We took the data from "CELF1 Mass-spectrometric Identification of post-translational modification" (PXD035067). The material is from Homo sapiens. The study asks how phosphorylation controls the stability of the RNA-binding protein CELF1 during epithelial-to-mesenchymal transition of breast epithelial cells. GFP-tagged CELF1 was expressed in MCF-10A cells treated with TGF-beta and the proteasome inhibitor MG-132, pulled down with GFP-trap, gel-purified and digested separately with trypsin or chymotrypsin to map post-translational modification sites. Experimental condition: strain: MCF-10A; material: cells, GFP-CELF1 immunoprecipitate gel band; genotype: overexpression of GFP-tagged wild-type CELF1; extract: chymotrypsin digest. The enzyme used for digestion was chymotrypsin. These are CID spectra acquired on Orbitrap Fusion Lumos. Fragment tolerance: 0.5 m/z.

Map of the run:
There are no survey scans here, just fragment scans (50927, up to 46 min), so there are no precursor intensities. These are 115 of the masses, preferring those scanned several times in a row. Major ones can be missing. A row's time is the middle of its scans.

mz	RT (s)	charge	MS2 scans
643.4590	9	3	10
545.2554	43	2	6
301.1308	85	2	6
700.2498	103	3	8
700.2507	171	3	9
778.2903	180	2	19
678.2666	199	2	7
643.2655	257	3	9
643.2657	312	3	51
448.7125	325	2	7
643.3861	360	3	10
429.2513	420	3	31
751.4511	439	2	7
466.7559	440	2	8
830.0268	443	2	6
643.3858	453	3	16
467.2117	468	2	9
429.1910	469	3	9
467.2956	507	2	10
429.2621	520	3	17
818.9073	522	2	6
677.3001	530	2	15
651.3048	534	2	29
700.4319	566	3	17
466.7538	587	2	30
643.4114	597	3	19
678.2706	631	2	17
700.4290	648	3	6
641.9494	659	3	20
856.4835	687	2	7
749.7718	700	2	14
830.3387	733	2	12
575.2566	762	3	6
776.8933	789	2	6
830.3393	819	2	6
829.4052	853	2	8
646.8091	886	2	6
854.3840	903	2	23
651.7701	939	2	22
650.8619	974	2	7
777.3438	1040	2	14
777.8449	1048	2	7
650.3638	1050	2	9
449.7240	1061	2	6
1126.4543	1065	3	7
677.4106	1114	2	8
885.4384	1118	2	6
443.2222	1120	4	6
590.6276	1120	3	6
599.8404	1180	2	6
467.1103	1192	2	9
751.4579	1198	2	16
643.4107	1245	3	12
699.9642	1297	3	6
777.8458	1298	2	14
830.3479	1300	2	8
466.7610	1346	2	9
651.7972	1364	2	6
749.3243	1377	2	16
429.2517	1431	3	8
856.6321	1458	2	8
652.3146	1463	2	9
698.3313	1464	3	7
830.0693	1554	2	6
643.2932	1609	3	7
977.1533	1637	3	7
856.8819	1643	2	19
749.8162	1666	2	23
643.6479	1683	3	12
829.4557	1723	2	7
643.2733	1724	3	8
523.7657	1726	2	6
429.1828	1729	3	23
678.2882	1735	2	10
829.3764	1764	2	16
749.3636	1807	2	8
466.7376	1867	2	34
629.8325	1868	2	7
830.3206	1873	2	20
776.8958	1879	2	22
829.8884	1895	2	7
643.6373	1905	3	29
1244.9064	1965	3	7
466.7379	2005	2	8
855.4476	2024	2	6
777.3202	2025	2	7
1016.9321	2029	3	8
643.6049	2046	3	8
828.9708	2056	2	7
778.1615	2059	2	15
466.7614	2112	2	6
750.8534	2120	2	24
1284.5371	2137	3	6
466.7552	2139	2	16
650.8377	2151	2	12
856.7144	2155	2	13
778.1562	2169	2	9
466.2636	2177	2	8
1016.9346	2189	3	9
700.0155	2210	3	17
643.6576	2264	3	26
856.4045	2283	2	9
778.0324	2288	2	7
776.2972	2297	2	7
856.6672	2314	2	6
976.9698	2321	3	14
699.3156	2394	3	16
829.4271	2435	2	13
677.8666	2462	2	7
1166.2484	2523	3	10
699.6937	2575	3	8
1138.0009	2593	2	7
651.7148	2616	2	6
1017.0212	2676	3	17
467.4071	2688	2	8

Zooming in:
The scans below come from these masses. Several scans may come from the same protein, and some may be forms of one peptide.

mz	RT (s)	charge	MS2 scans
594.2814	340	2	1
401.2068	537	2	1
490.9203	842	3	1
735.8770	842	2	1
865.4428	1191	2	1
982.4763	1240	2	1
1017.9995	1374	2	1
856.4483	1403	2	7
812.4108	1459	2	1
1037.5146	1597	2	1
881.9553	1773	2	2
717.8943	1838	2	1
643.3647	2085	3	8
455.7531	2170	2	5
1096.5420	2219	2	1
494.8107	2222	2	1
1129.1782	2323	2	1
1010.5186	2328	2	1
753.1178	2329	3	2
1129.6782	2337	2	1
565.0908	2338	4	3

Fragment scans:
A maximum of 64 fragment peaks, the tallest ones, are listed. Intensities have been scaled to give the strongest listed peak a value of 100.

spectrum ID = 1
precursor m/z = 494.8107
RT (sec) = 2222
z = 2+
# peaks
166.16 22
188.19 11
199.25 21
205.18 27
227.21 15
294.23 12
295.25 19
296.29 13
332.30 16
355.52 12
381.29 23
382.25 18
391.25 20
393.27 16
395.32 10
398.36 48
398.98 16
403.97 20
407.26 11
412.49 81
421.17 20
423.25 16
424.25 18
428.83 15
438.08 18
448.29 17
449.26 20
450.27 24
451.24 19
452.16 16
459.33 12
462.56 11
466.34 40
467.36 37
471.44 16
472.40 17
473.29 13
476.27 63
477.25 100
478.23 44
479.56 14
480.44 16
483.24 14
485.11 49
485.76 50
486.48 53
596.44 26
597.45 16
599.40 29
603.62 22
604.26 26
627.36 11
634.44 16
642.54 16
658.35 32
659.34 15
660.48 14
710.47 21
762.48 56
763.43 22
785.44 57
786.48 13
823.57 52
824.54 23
Call: LIKLQNIF
Match probability: 0.90
Annotated peaks: 166.16 (y(1)), 199.25 (a(2)), 227.21 (b(2)), 393.27 (y(3)), 412.49 (b(7)^2), 485.76 (p-H2O^2), 596.44 (b(5)), 634.44 (y(5)), 710.47 (b(6)), 762.48 (y(6)), 763.43 (y(6) iso1), 823.57 (b(7)), 824.54 (b(7) iso1)

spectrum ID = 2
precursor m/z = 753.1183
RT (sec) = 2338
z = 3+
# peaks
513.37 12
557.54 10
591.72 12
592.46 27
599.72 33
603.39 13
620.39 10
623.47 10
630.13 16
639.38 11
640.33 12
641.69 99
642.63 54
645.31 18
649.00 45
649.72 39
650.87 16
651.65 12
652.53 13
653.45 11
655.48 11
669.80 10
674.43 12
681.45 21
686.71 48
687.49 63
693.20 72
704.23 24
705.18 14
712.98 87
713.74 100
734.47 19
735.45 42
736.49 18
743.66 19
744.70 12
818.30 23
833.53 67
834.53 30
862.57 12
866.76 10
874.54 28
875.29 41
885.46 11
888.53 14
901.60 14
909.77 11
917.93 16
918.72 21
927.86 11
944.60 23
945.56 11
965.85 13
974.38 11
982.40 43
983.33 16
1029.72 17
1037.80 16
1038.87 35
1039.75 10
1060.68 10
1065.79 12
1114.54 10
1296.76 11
Call: KAKKKELEEIVQPIISKLY
Match probability: 0.99
Annotated peaks: 599.72 (b(10)^2), 623.47 (y(5)), 649.00 (b(11)^2), 693.20 (b(18)^3), 712.98 (b(12)^2), 818.30 (b(14)^2), 833.53 (y(7)), 834.53 (y(7) iso1), 874.54 (b(15)^2), 901.60 (y(15)^2), 944.60 (y(8)-NH3), 945.56 (y(8)-NH3 iso1), 965.85 (y(16)^2), 982.40 (b(17)^2), 1029.72 (y(17)^2 or b(18)-H2O^2), 1038.87 (b(18)^2), 1060.68 (y(9)), 1296.76 (b(11))

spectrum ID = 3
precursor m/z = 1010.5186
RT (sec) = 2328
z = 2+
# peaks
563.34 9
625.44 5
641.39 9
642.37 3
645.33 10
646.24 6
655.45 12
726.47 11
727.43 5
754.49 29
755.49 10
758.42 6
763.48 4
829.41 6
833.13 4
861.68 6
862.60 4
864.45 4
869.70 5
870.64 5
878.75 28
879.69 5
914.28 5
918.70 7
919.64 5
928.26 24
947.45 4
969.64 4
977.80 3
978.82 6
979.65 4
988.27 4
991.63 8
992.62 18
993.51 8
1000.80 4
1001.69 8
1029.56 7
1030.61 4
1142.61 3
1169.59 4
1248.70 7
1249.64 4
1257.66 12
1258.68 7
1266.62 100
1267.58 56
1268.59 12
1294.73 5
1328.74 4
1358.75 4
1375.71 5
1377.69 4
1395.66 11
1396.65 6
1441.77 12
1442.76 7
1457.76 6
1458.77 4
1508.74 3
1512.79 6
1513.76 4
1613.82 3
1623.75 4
Call: VRNIQDTSDLDAIAKDVF
Match probability: 0.99
Annotated peaks: 726.47 (b(6)), 727.43 (b(6) iso1), 763.48 (y(7)), 928.26 (b(17)^2), 991.63 (y(9)), 1001.69 (p-H2O^2), 1029.56 (b(9)), 1030.61 (b(9) iso1), 1142.61 (b(10)), 1257.66 (b(11)), 1258.68 (b(11) iso1), 1294.73 (y(12)), 1328.74 (b(12)), 1441.77 (b(13)), 1442.76 (b(13) iso1), 1512.79 (b(14)), 1513.76 (b(14) iso1)

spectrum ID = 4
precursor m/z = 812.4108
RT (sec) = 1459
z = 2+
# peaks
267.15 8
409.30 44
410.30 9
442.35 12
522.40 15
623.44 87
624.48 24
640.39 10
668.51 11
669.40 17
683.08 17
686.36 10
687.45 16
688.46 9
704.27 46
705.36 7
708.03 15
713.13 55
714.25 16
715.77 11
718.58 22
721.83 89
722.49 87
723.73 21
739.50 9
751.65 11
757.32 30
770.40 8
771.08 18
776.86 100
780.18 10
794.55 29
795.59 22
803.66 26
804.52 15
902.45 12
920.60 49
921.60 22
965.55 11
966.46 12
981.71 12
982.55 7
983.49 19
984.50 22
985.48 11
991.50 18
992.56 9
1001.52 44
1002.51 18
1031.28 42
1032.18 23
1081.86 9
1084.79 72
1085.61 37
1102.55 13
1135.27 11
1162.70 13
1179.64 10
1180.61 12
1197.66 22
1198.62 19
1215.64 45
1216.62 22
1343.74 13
Call: STASDNQPTVTIKVY
Match probability: 0.99
Annotated peaks: 409.30 (y(3)), 410.30 (y(3) iso1), 522.40 (y(4)), 623.44 (y(5)), 624.48 (y(5) iso1), 683.08 (y(12)^2), 686.36 (b(7)-H2O), 704.27 (b(7)), 705.36 (b(7) iso1), 718.58 (y(13)^2), 721.83 (b(14)^2), 722.49 (y(6)), 803.66 (p-H2O^2), 902.45 (b(9)), 920.60 (y(8)), 921.60 (y(8) iso1), 983.49 (b(10)-H2O), 984.50 (b(10)-NH3), 985.48 (b(10)-NH3 iso1), 1001.52 (b(10)), 1002.51 (b(10) iso1), 1102.55 (b(11)), 1162.70 (y(10)), 1197.66 (b(12)-H2O), 1215.64 (b(12)), 1216.62 (b(12) iso1), 1343.74 (b(13))

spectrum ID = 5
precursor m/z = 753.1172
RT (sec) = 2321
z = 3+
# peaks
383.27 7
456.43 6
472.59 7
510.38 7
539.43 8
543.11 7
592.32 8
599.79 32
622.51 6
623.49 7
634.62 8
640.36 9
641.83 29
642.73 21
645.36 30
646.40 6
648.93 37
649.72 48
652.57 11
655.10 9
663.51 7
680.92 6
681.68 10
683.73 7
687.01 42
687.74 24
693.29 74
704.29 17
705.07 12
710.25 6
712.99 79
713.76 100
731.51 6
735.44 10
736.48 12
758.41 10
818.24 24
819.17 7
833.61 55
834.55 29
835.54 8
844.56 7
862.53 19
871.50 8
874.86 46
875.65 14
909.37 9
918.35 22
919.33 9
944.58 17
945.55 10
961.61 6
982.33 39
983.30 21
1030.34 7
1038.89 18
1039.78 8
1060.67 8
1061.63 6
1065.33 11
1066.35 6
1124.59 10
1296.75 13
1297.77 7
Same precursor as scan 2 and at about the same time. The peaks in common include scan 2's b(12)^2, b(14)^2, b(15)^2, b(17)^2, b(18)^2, y(5), y(7) and y(9).
Call: KAKKKELEEIVQPIISKLY
Match probability: 0.99
Annotated peaks: 456.43 (b(4)), 510.38 (y(4)), 543.11 (b(9)^2), 599.79 (b(10)^2), 623.49 (y(5)), 648.93 (b(11)^2), 687.01 (y(17)^3), 712.99 (b(12)^2), 736.48 (y(6)), 818.24 (b(14)^2), 833.61 (y(7)), 834.55 (y(7) iso1), 874.86 (b(15)^2), 918.35 (b(16)^2), 944.58 (y(8)-NH3), 945.55 (y(8)-NH3 iso1), 961.61 (y(8)), 982.33 (b(17)^2), 1038.89 (b(18)^2), 1060.67 (y(9)), 1061.63 (y(9) iso1), 1065.33 (y(18)^2), 1296.75 (b(11)), 1297.77 (b(11) iso1)

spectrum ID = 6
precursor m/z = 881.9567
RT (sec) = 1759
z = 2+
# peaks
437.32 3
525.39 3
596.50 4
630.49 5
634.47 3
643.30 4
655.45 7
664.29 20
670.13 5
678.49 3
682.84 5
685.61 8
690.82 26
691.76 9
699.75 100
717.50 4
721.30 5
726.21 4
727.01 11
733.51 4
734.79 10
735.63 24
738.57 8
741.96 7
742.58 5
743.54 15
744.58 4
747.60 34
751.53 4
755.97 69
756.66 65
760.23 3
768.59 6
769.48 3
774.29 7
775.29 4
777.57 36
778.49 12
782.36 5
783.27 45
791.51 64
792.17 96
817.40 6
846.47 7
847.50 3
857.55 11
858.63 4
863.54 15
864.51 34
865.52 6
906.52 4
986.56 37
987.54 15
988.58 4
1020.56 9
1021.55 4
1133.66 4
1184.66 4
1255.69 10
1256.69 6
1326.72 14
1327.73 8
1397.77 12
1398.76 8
Call: NVM(ox)RIINEPTAAAIAY
Match probability: 0.99
Annotated peaks: 437.32 (y(4)), 630.49 (b(5)), 699.75 (b(13)^2), 743.54 (b(6)), 744.58 (b(6) iso1), 755.97 (b(14)^2), 777.57 (y(8)), 778.49 (y(8) iso1), 791.51 (b(15)^2), 857.55 (b(7)), 858.63 (b(7) iso1), 906.52 (y(9)), 986.56 (b(8)), 987.54 (b(8) iso1), 1020.56 (y(10)), 1021.55 (y(10) iso1), 1133.66 (y(11)), 1184.66 (b(10)), 1255.69 (b(11)), 1256.69 (b(11) iso1), 1326.72 (b(12)), 1327.73 (b(12) iso1), 1397.77 (b(13)), 1398.76 (b(13) iso1)

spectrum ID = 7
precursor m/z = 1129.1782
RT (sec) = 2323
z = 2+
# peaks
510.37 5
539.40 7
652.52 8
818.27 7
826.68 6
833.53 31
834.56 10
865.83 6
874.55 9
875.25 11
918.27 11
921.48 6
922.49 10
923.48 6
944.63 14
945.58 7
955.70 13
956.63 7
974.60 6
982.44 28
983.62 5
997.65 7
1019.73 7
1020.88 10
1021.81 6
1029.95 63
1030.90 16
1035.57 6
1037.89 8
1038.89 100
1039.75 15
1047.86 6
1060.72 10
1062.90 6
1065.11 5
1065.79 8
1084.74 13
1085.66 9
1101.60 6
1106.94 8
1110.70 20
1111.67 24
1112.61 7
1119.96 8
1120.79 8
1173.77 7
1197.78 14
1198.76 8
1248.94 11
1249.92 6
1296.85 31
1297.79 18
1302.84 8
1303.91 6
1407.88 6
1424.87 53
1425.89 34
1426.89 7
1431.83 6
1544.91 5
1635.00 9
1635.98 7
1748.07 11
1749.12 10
Same neutral mass as scan 2, at another charge and at about the same time. Shared peaks include scan 2's b(11), b(15)^2, b(17)^2, b(18)^2, y(7) and y(9).
Call: KAKKKELEEIVQPIISKLY
Match probability: 0.99
Annotated peaks: 510.37 (y(4)), 826.68 (b(7)), 833.53 (y(7)), 834.56 (y(7) iso1), 874.55 (b(15)^2), 918.27 (b(16)^2), 944.63 (y(8)-NH3), 945.58 (y(8)-NH3 iso1), 955.70 (b(8)), 956.63 (b(8) iso1), 982.44 (b(17)^2), 1020.88 (y(17)-H2O^2), 1029.95 (y(17)^2), 1038.89 (b(18)^2), 1060.72 (y(9)), 1065.11 (y(18)^2), 1084.74 (b(9)), 1085.66 (b(9) iso1), 1173.77 (y(10)), 1197.78 (b(10)), 1198.76 (b(10) iso1), 1296.85 (b(11)), 1297.79 (b(11) iso1), 1302.84 (y(11)), 1303.91 (y(11) iso1), 1407.88 (b(12)-NH3), 1424.87 (b(12)), 1425.89 (b(12) iso1), 1431.83 (y(12)), 1544.91 (y(13)), 1635.00 (b(14)), 1635.98 (b(14) iso1), 1748.07 (b(15)), 1749.12 (b(15) iso1)

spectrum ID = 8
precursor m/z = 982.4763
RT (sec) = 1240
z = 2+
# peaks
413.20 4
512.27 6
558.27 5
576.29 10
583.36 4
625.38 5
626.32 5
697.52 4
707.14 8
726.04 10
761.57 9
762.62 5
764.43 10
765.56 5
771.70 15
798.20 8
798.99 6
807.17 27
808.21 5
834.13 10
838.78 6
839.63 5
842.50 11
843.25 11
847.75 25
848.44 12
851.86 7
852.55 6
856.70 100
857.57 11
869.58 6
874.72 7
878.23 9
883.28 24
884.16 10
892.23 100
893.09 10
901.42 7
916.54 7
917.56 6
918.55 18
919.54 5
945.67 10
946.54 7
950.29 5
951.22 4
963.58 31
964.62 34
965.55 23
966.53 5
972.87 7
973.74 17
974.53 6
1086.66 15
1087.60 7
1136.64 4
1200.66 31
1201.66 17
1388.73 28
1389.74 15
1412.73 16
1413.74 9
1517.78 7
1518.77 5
Call: FNGKEPSRGINPDEAVAY
Match probability: 0.99
Annotated peaks: 558.27 (b(5)-H2O), 576.29 (b(5)), 707.14 (b(13)^2), 764.43 (y(7)), 765.56 (y(7) iso1), 771.70 (b(14)^2), 807.17 (b(15)^2), 856.70 (b(16)^2), 892.23 (b(17)^2), 916.54 (b(8)), 973.74 (p-H2O^2), 1086.66 (b(10)), 1087.60 (b(10) iso1), 1200.66 (b(11)), 1201.66 (b(11) iso1), 1388.73 (y(13)), 1389.74 (y(13) iso1), 1412.73 (b(13)), 1413.74 (b(13) iso1), 1517.78 (y(14)), 1518.77 (y(14) iso1)

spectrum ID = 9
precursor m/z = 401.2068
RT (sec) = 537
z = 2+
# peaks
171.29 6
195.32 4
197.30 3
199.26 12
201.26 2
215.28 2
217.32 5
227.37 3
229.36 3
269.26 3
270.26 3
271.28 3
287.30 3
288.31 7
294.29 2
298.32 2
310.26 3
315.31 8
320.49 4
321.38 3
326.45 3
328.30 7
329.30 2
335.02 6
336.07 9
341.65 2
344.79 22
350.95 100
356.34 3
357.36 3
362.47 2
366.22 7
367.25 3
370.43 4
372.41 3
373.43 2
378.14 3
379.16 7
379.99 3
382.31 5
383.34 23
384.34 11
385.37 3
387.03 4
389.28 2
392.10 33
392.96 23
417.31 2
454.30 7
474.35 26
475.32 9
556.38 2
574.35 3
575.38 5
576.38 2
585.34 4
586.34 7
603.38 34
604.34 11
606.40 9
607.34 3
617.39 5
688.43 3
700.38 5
Call: TPEGERL
Match probability: 0.99
Annotated peaks: 171.29 (a(2)), 199.26 (b(2)), 270.26 (y(2)-H2O), 288.31 (y(2)), 310.26 (b(3)-H2O), 328.30 (b(3)), 350.95 (y(6)^2), 392.10 (p-H2O^2), 417.31 (y(3)), 474.35 (y(4)), 475.32 (y(4) iso1), 586.34 (y(5)-NH3), 603.38 (y(5)), 604.34 (y(5) iso1), 700.38 (y(6))

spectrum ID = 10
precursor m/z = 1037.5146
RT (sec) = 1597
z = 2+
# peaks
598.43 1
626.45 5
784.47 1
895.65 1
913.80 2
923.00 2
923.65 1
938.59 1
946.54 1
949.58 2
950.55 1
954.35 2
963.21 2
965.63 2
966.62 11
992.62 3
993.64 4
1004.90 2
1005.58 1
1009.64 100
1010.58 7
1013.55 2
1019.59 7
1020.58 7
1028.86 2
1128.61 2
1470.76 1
Call: NDAQRQATKDAGTIAGLNVM
Match probability: 0.90
Annotated peaks: 923.00 (y(18)^2), 1128.61 (b(10)), 1470.76 (b(14))

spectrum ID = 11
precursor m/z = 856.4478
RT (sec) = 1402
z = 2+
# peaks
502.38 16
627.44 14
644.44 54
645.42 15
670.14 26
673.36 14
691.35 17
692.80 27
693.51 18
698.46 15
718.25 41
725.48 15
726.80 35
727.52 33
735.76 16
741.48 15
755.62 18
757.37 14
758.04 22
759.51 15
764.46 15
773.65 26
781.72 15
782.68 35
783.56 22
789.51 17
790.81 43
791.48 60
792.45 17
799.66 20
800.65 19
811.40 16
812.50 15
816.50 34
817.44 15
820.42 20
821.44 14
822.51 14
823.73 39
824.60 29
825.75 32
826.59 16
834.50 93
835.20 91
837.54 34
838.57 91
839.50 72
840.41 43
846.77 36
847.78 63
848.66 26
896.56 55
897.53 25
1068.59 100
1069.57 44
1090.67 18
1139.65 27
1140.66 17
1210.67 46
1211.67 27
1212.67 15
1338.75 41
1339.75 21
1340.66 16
Call: TPEGERLIGDAAKNQL
Match probability: 0.99
Annotated peaks: 502.38 (y(4)), 627.44 (y(6)-NH3), 644.44 (y(6)), 645.42 (y(6) iso1), 741.48 (y(7)-H2O), 759.51 (y(7)), 816.50 (y(8)), 817.44 (y(8) iso1), 847.78 (p-H2O^2), 896.56 (b(8)), 897.53 (b(8) iso1), 1068.59 (b(10)), 1069.57 (b(10) iso1), 1139.65 (b(11)), 1140.66 (b(11) iso1), 1210.67 (b(12)), 1211.67 (b(12) iso1), 1338.75 (b(13)), 1339.75 (b(13) iso1)

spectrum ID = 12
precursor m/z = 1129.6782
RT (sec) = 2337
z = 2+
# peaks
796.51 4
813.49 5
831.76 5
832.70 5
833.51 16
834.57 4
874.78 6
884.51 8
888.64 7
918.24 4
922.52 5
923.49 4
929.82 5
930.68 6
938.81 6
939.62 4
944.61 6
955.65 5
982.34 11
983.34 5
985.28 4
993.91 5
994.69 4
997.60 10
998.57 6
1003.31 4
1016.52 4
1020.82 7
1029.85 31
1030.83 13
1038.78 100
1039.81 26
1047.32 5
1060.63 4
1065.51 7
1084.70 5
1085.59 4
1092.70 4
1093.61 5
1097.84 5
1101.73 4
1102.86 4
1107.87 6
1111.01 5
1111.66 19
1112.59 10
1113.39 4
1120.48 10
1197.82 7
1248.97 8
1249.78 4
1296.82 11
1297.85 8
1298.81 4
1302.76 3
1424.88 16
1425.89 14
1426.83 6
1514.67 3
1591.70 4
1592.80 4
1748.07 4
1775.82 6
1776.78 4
Call: KAKKKELEEIVQPIISKLY isolated at M+1
Match probability: 0.99
Annotated peaks: 833.51 (y(7)), 834.57 (y(7) iso1), 944.61 (y(8)-NH3), 955.65 (b(8)), 982.34 (b(17)^2), 1029.85 (y(17)^2), 1038.78 (b(18)^2), 1060.63 (y(9)), 1084.70 (b(9)), 1085.59 (b(9) iso1), 1120.48 (p-H2O^2), 1197.82 (b(10)), 1296.82 (b(11)), 1297.85 (b(11) iso1), 1302.76 (y(11)), 1424.88 (b(12)), 1425.89 (b(12) iso1), 1748.07 (b(15))

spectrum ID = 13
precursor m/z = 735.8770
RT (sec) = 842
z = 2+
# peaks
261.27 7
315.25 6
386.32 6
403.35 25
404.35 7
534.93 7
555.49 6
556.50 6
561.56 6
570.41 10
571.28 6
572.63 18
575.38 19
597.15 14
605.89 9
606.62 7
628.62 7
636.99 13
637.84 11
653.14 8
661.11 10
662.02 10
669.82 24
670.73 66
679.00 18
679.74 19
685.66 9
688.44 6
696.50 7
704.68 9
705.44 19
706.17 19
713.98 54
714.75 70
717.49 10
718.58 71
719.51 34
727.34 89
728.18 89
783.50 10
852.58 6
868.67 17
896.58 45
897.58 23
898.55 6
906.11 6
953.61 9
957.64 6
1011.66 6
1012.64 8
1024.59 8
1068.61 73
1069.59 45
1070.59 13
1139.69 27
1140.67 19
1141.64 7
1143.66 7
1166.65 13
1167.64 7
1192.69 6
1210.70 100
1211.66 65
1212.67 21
Against scan 11, the neutral mass is about 241.14 Da lighter. The peaks in common include scan 11's b(8), b(10), b(11) and b(12). Shifted by that mass: scan 11's y(4) to 261.27 (y(2) here), y(6) to 403.35 (y(4) here), y(8) to 575.38 (y(6) here).
Call: TPEGERLIGDAAKN
Match probability: 0.99
Annotated peaks: 261.27 (y(2)), 315.25 (y(3)-NH3), 386.32 (y(4)-NH3), 403.35 (y(4)), 404.35 (y(4) iso1), 570.41 (b(11)^2), 572.63 (y(11)^2), 575.38 (y(6)), 605.89 (b(12)^2), 636.99 (y(12)^2), 685.66 (y(13)^2), 688.44 (y(7)), 727.34 (p-H2O^2), 783.50 (b(7)), 896.58 (b(8)), 897.58 (b(8) iso1), 953.61 (b(9)), 957.64 (y(9)), 1068.61 (b(10)), 1069.59 (b(10) iso1), 1139.69 (b(11)), 1140.67 (b(11) iso1), 1143.66 (y(11)), 1192.69 (b(12)-H2O), 1210.70 (b(12)), 1211.66 (b(12) iso1)

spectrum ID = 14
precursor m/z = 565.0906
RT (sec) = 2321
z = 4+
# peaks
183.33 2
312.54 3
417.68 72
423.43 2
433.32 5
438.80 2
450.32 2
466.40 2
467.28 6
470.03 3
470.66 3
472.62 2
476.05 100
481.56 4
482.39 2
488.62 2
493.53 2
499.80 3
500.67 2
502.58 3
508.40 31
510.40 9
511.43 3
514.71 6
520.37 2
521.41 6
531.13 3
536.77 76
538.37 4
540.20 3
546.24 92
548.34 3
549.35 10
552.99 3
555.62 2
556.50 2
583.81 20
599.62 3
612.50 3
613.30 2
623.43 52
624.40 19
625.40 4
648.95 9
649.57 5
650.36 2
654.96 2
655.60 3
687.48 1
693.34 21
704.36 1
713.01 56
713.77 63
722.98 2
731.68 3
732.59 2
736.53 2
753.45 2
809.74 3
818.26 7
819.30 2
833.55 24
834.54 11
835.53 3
The same neutral mass as scan 2, at another charge and at about the same time. The peaks in common include that scan's b(10)^2, b(11)^2, b(12)^2, b(14)^2, y(5) and y(7).
Call: KAKKKELEEIVQPIISKLY
Match probability: 0.99
Annotated peaks: 417.68 (y(7)^2), 476.05 (b(12)^3), 508.40 (b(13)^3), 510.40 (y(4)), 511.43 (y(4) iso1), 583.81 (b(15)^3), 599.62 (b(10)^2), 623.43 (y(5)), 624.40 (y(5) iso1), 648.95 (b(11)^2), 713.01 (b(12)^2), 736.53 (y(6)), 818.26 (b(14)^2), 833.55 (y(7)), 834.54 (y(7) iso1)

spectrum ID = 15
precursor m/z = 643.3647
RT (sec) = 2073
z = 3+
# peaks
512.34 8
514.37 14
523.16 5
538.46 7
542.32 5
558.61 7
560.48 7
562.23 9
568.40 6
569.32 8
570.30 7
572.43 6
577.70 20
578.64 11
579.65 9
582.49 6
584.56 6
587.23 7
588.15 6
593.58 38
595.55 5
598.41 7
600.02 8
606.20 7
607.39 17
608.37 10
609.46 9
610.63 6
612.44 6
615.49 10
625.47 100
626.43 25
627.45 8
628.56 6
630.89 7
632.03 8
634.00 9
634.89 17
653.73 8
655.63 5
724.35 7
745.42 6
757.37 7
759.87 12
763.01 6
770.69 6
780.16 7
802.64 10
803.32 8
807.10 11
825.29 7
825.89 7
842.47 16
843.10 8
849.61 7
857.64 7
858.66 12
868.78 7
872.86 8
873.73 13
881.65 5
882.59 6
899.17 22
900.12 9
Call: KDSMVLAILGKGDLIGANL
Match probability: 0.60
Other candidates: another sequence or form [0.40]
Annotated peaks: 607.39 (b(12)^2), 745.42 (b(7)), 843.10 (y(17)^2), 858.66 (b(8)), 899.17 (b(18)^2)

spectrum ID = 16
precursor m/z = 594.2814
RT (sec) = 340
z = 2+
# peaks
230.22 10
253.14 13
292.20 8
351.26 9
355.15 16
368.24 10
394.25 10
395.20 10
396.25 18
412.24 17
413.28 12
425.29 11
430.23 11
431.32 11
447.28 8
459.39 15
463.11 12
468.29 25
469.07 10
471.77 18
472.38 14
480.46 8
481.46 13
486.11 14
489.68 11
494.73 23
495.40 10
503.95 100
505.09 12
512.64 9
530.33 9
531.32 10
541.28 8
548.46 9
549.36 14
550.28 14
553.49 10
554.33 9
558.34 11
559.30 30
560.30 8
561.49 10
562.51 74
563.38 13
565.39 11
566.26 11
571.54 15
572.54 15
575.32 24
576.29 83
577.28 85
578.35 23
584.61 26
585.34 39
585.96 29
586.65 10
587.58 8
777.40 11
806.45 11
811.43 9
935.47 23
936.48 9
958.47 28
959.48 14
Call: TKM(ox)KETAEAY
Match probability: 0.99
Annotated peaks: 230.22 (b(2)), 253.14 (y(2)), 503.95 (b(9)^2), 585.34 (p-H2O^2), 806.45 (b(7)), 811.43 (y(7)), 935.47 (b(8)), 936.48 (b(8) iso1), 958.47 (y(8)), 959.48 (y(8) iso1)

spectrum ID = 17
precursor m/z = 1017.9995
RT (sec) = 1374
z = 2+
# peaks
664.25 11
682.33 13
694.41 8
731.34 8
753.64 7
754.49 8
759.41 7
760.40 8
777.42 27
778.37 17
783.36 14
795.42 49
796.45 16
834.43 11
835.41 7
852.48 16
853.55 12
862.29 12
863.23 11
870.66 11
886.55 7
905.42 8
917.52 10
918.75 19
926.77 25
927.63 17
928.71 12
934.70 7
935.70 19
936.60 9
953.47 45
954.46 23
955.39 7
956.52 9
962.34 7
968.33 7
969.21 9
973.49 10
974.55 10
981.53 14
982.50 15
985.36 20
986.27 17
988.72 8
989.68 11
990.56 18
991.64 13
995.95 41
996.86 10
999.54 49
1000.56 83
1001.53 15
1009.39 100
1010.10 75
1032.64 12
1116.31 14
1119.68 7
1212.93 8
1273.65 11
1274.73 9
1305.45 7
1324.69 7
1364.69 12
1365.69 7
Call: QAKDVEGSTSPQIGDKVEF
Match probability: 0.99
Annotated peaks: 694.41 (y(6)), 917.52 (y(8)-H2O), 918.75 (y(17)^2), 935.70 (y(8) or b(18)^2), 985.36 (b(10)-H2O), 1009.39 (p-H2O^2), 1032.64 (y(9)), 1119.68 (y(10)), 1324.69 (b(13)-NH3), 1364.69 (y(13)), 1365.69 (y(13) iso1)

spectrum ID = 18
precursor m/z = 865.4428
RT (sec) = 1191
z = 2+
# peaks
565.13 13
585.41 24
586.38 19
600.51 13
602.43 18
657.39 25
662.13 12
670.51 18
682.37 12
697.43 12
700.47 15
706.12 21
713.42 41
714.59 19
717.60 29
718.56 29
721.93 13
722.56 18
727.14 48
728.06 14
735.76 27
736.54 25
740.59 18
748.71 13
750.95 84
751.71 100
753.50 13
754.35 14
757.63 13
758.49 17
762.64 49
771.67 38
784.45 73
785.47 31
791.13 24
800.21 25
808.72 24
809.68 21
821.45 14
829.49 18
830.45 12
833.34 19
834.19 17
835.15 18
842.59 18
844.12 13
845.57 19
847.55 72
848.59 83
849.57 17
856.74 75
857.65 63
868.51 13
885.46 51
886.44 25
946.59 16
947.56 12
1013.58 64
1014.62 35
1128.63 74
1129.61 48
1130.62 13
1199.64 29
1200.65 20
Call: NDAQRQATKDAGTIAGL
Match probability: 0.99
Annotated peaks: 585.41 (b(5)), 602.43 (y(7)), 713.42 (b(6)), 714.59 (b(6) iso1), 750.95 (y(15)^2), 771.67 (b(15)^2), 784.45 (b(7)), 785.47 (b(7) iso1), 808.72 (y(16)^2), 845.57 (y(9)), 856.74 (p-H2O^2), 885.46 (b(8)), 886.44 (b(8) iso1), 946.59 (y(10)), 1013.58 (b(9)), 1014.62 (b(9) iso1), 1128.63 (b(10)), 1129.61 (b(10) iso1), 1199.64 (b(11)), 1200.65 (b(11) iso1)

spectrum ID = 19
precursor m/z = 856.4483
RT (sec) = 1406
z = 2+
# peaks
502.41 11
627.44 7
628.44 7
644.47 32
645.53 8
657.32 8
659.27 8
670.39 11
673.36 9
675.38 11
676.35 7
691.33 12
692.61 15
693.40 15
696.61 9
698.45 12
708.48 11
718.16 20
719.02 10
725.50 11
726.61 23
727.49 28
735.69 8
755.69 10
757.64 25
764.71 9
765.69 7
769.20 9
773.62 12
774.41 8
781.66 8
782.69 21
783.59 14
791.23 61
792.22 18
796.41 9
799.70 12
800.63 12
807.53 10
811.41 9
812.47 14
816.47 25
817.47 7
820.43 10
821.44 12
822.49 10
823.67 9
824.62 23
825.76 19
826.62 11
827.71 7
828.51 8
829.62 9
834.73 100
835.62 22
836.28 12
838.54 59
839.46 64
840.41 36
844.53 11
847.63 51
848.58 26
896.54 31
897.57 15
The same precursor as scan 11 and at about the same time. The peaks in common include scan 11's b(8), y(4), y(6) and y(8).
Call: TPEGERLIGDAAKNQL
Match probability: 0.99
Annotated peaks: 502.41 (y(4)), 627.44 (y(6)-NH3), 644.47 (y(6)), 645.53 (y(6) iso1), 670.39 (b(6)), 791.23 (b(15)^2), 816.47 (y(8)), 817.47 (y(8) iso1), 847.63 (p-H2O^2), 896.54 (b(8)), 897.57 (b(8) iso1)

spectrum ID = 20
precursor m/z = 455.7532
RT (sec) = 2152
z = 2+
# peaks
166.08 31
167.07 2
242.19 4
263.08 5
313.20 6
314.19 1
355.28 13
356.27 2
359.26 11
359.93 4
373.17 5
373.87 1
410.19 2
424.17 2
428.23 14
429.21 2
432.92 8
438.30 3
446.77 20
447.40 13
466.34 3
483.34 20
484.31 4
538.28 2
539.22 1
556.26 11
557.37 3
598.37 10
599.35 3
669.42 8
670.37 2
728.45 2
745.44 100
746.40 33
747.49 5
Call: KLLQDFF
Match probability: 0.90
Annotated peaks: 166.08 (y(1)), 242.19 (b(2)), 313.20 (y(2)), 355.28 (b(3)), 356.27 (b(3) iso1), 410.19 (y(3)-H2O), 428.23 (y(3)), 429.21 (y(3) iso1), 446.77 (p-H2O^2), 466.34 (b(4)-NH3), 483.34 (b(4)), 484.31 (b(4) iso1), 538.28 (y(4)-H2O), 556.26 (y(4)), 557.37 (y(4) iso1), 598.37 (b(5)), 599.35 (b(5) iso1), 669.42 (y(5)), 670.37 (y(5) iso1), 728.45 (b(6)-NH3), 745.44 (b(6)), 746.40 (b(6) iso1)

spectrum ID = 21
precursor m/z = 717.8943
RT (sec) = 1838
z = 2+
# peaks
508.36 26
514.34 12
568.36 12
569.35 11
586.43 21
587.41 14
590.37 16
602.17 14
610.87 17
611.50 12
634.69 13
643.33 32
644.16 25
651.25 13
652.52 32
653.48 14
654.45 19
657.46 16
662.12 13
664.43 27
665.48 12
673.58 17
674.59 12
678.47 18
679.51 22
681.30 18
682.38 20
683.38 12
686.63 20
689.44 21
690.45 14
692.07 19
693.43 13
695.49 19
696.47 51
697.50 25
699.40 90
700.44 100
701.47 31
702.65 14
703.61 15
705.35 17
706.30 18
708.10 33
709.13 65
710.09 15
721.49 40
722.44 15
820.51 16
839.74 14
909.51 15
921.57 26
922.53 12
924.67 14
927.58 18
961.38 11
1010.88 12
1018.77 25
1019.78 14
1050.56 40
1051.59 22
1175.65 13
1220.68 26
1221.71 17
Call: TLGIETVGGVM(ox)TKL
Match probability: 0.99
Annotated peaks: 508.36 (y(4)), 514.34 (b(5)), 590.37 (y(5)-NH3), 610.87 (y(12)^2), 652.52 (b(13)^2), 664.43 (y(6)), 665.48 (y(6) iso1), 696.47 (b(7)-H2O), 697.50 (b(7)-H2O iso1), 709.13 (p-H2O^2), 721.49 (y(7)), 722.44 (y(7) iso1), 820.51 (y(8)), 921.57 (y(9)), 922.53 (y(9) iso1), 927.58 (b(10)), 1050.56 (y(10)), 1051.59 (y(10) iso1), 1175.65 (b(12)), 1220.68 (y(12)), 1221.71 (y(12) iso1)

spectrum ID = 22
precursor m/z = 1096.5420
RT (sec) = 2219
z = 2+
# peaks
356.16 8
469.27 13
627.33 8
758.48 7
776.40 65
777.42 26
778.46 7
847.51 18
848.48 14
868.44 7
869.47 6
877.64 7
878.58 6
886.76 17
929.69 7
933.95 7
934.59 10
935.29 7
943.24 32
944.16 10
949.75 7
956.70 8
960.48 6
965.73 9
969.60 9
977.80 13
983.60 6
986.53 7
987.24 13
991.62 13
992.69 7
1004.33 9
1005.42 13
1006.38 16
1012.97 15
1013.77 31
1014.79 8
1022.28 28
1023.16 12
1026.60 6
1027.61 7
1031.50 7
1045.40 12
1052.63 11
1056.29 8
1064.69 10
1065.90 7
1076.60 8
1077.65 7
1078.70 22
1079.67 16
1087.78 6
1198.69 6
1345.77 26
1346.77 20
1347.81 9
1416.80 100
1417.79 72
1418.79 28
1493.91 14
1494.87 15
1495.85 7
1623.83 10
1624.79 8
Call: IQVDIGGGQTKTFAPEEISAM
Match probability: 0.99
Annotated peaks: 758.48 (y(7)-H2O), 776.40 (y(7)), 777.42 (y(7) iso1), 847.51 (y(8)), 868.44 (b(9)), 886.76 (b(17)^2), 943.24 (b(18)^2), 969.60 (b(10)), 986.53 (b(19)^2), 1022.28 (b(20)^2), 1087.78 (p-H2O^2), 1198.69 (b(12)), 1345.77 (b(13)), 1346.77 (b(13) iso1), 1416.80 (b(14)), 1417.79 (b(14) iso1), 1623.83 (y(16))

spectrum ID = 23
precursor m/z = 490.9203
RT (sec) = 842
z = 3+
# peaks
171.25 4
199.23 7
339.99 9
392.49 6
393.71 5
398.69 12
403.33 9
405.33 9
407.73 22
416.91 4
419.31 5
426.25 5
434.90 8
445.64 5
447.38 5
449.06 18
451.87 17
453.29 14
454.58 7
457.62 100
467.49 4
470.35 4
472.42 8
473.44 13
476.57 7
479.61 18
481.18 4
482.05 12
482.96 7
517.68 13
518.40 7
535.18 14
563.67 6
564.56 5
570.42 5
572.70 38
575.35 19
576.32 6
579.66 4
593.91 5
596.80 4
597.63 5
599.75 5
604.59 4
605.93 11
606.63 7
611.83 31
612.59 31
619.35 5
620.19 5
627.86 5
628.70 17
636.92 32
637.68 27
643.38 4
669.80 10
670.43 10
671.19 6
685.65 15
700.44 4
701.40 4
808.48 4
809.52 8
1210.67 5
The same neutral mass as scan 13, at another charge and at about the same time. Shared peaks include that scan's b(11)^2, b(12), b(12)^2, y(4), y(6), y(11)^2, y(12)^2 and y(13)^2.
Call: TPEGERLIGDAAKN
Match probability: 0.99
Annotated peaks: 171.25 (a(2)), 199.23 (b(2)), 403.33 (y(4)), 449.06 (b(8)^2), 457.62 (y(13)^3), 479.61 (y(9)^2), 518.40 (y(5)), 535.18 (b(10)^2 or y(10)-H2O^2), 570.42 (b(11)^2), 572.70 (y(11)^2), 575.35 (y(6)), 576.32 (y(6) iso1), 605.93 (b(12)^2), 636.92 (y(12)^2), 669.80 (b(13)^2), 670.43 (b(6)), 685.65 (y(13)^2), 1210.67 (b(12))

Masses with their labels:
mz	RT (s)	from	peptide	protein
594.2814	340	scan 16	TKM(ox)KETAEAY	HSPA5
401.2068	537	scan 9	TPEGERL	HSPA5
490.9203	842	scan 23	TPEGERLIGDAAKN	HSPA5
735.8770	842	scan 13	TPEGERLIGDAAKN	HSPA5
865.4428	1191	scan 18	NDAQRQATKDAGTIAGL	HSPA5
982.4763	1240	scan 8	FNGKEPSRGINPDEAVAY	HSPA5
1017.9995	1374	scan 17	QAKDVEGSTSPQIGDKVEF	CSDE1
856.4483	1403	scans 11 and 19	TPEGERLIGDAAKNQL	HSPA5
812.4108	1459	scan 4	STASDNQPTVTIKVY	HSPA5
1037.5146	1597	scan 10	NDAQRQATKDAGTIAGLNVM	HSPA5
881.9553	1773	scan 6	NVM(ox)RIINEPTAAAIAY	HSPA5
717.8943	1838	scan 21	TLGIETVGGVM(ox)TKL	HSPA5
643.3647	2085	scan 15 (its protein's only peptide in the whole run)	KDSMVLAILGKGDLIGANL (uncertain)	KCNH8, if the peptide is right (rests on one peptide)
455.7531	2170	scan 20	KLLQDFF	-
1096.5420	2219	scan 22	IQVDIGGGQTKTFAPEEISAM	HSPA5
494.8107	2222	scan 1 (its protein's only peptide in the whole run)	LIKLQNIF	U2SURP (rests on one peptide)
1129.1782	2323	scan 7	KAKKKELEEIVQPIISKLY	HSPA5
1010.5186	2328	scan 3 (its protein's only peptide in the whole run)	VRNIQDTSDLDAIAKDVF	FAM120A (rests on one peptide)
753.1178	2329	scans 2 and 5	KAKKKELEEIVQPIISKLY	HSPA5
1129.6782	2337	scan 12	KAKKKELEEIVQPIISKLY isolated at M+1	HSPA5
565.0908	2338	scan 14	KAKKKELEEIVQPIISKLY	HSPA5

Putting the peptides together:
- Scans 2, 4, 5, 6, 7, 8, 9, 10, 11, 12, 13, 14, 16, 18, 19, 21, 22 and 23: 12 peptides of Endoplasmic reticulum chaperone BiP (HSPA5, P11021). These scans cover residues 69-84, 128-148, 151-160, 177-209, 379-396, 423-436, 452-466 and 617-635 of its 654 residues.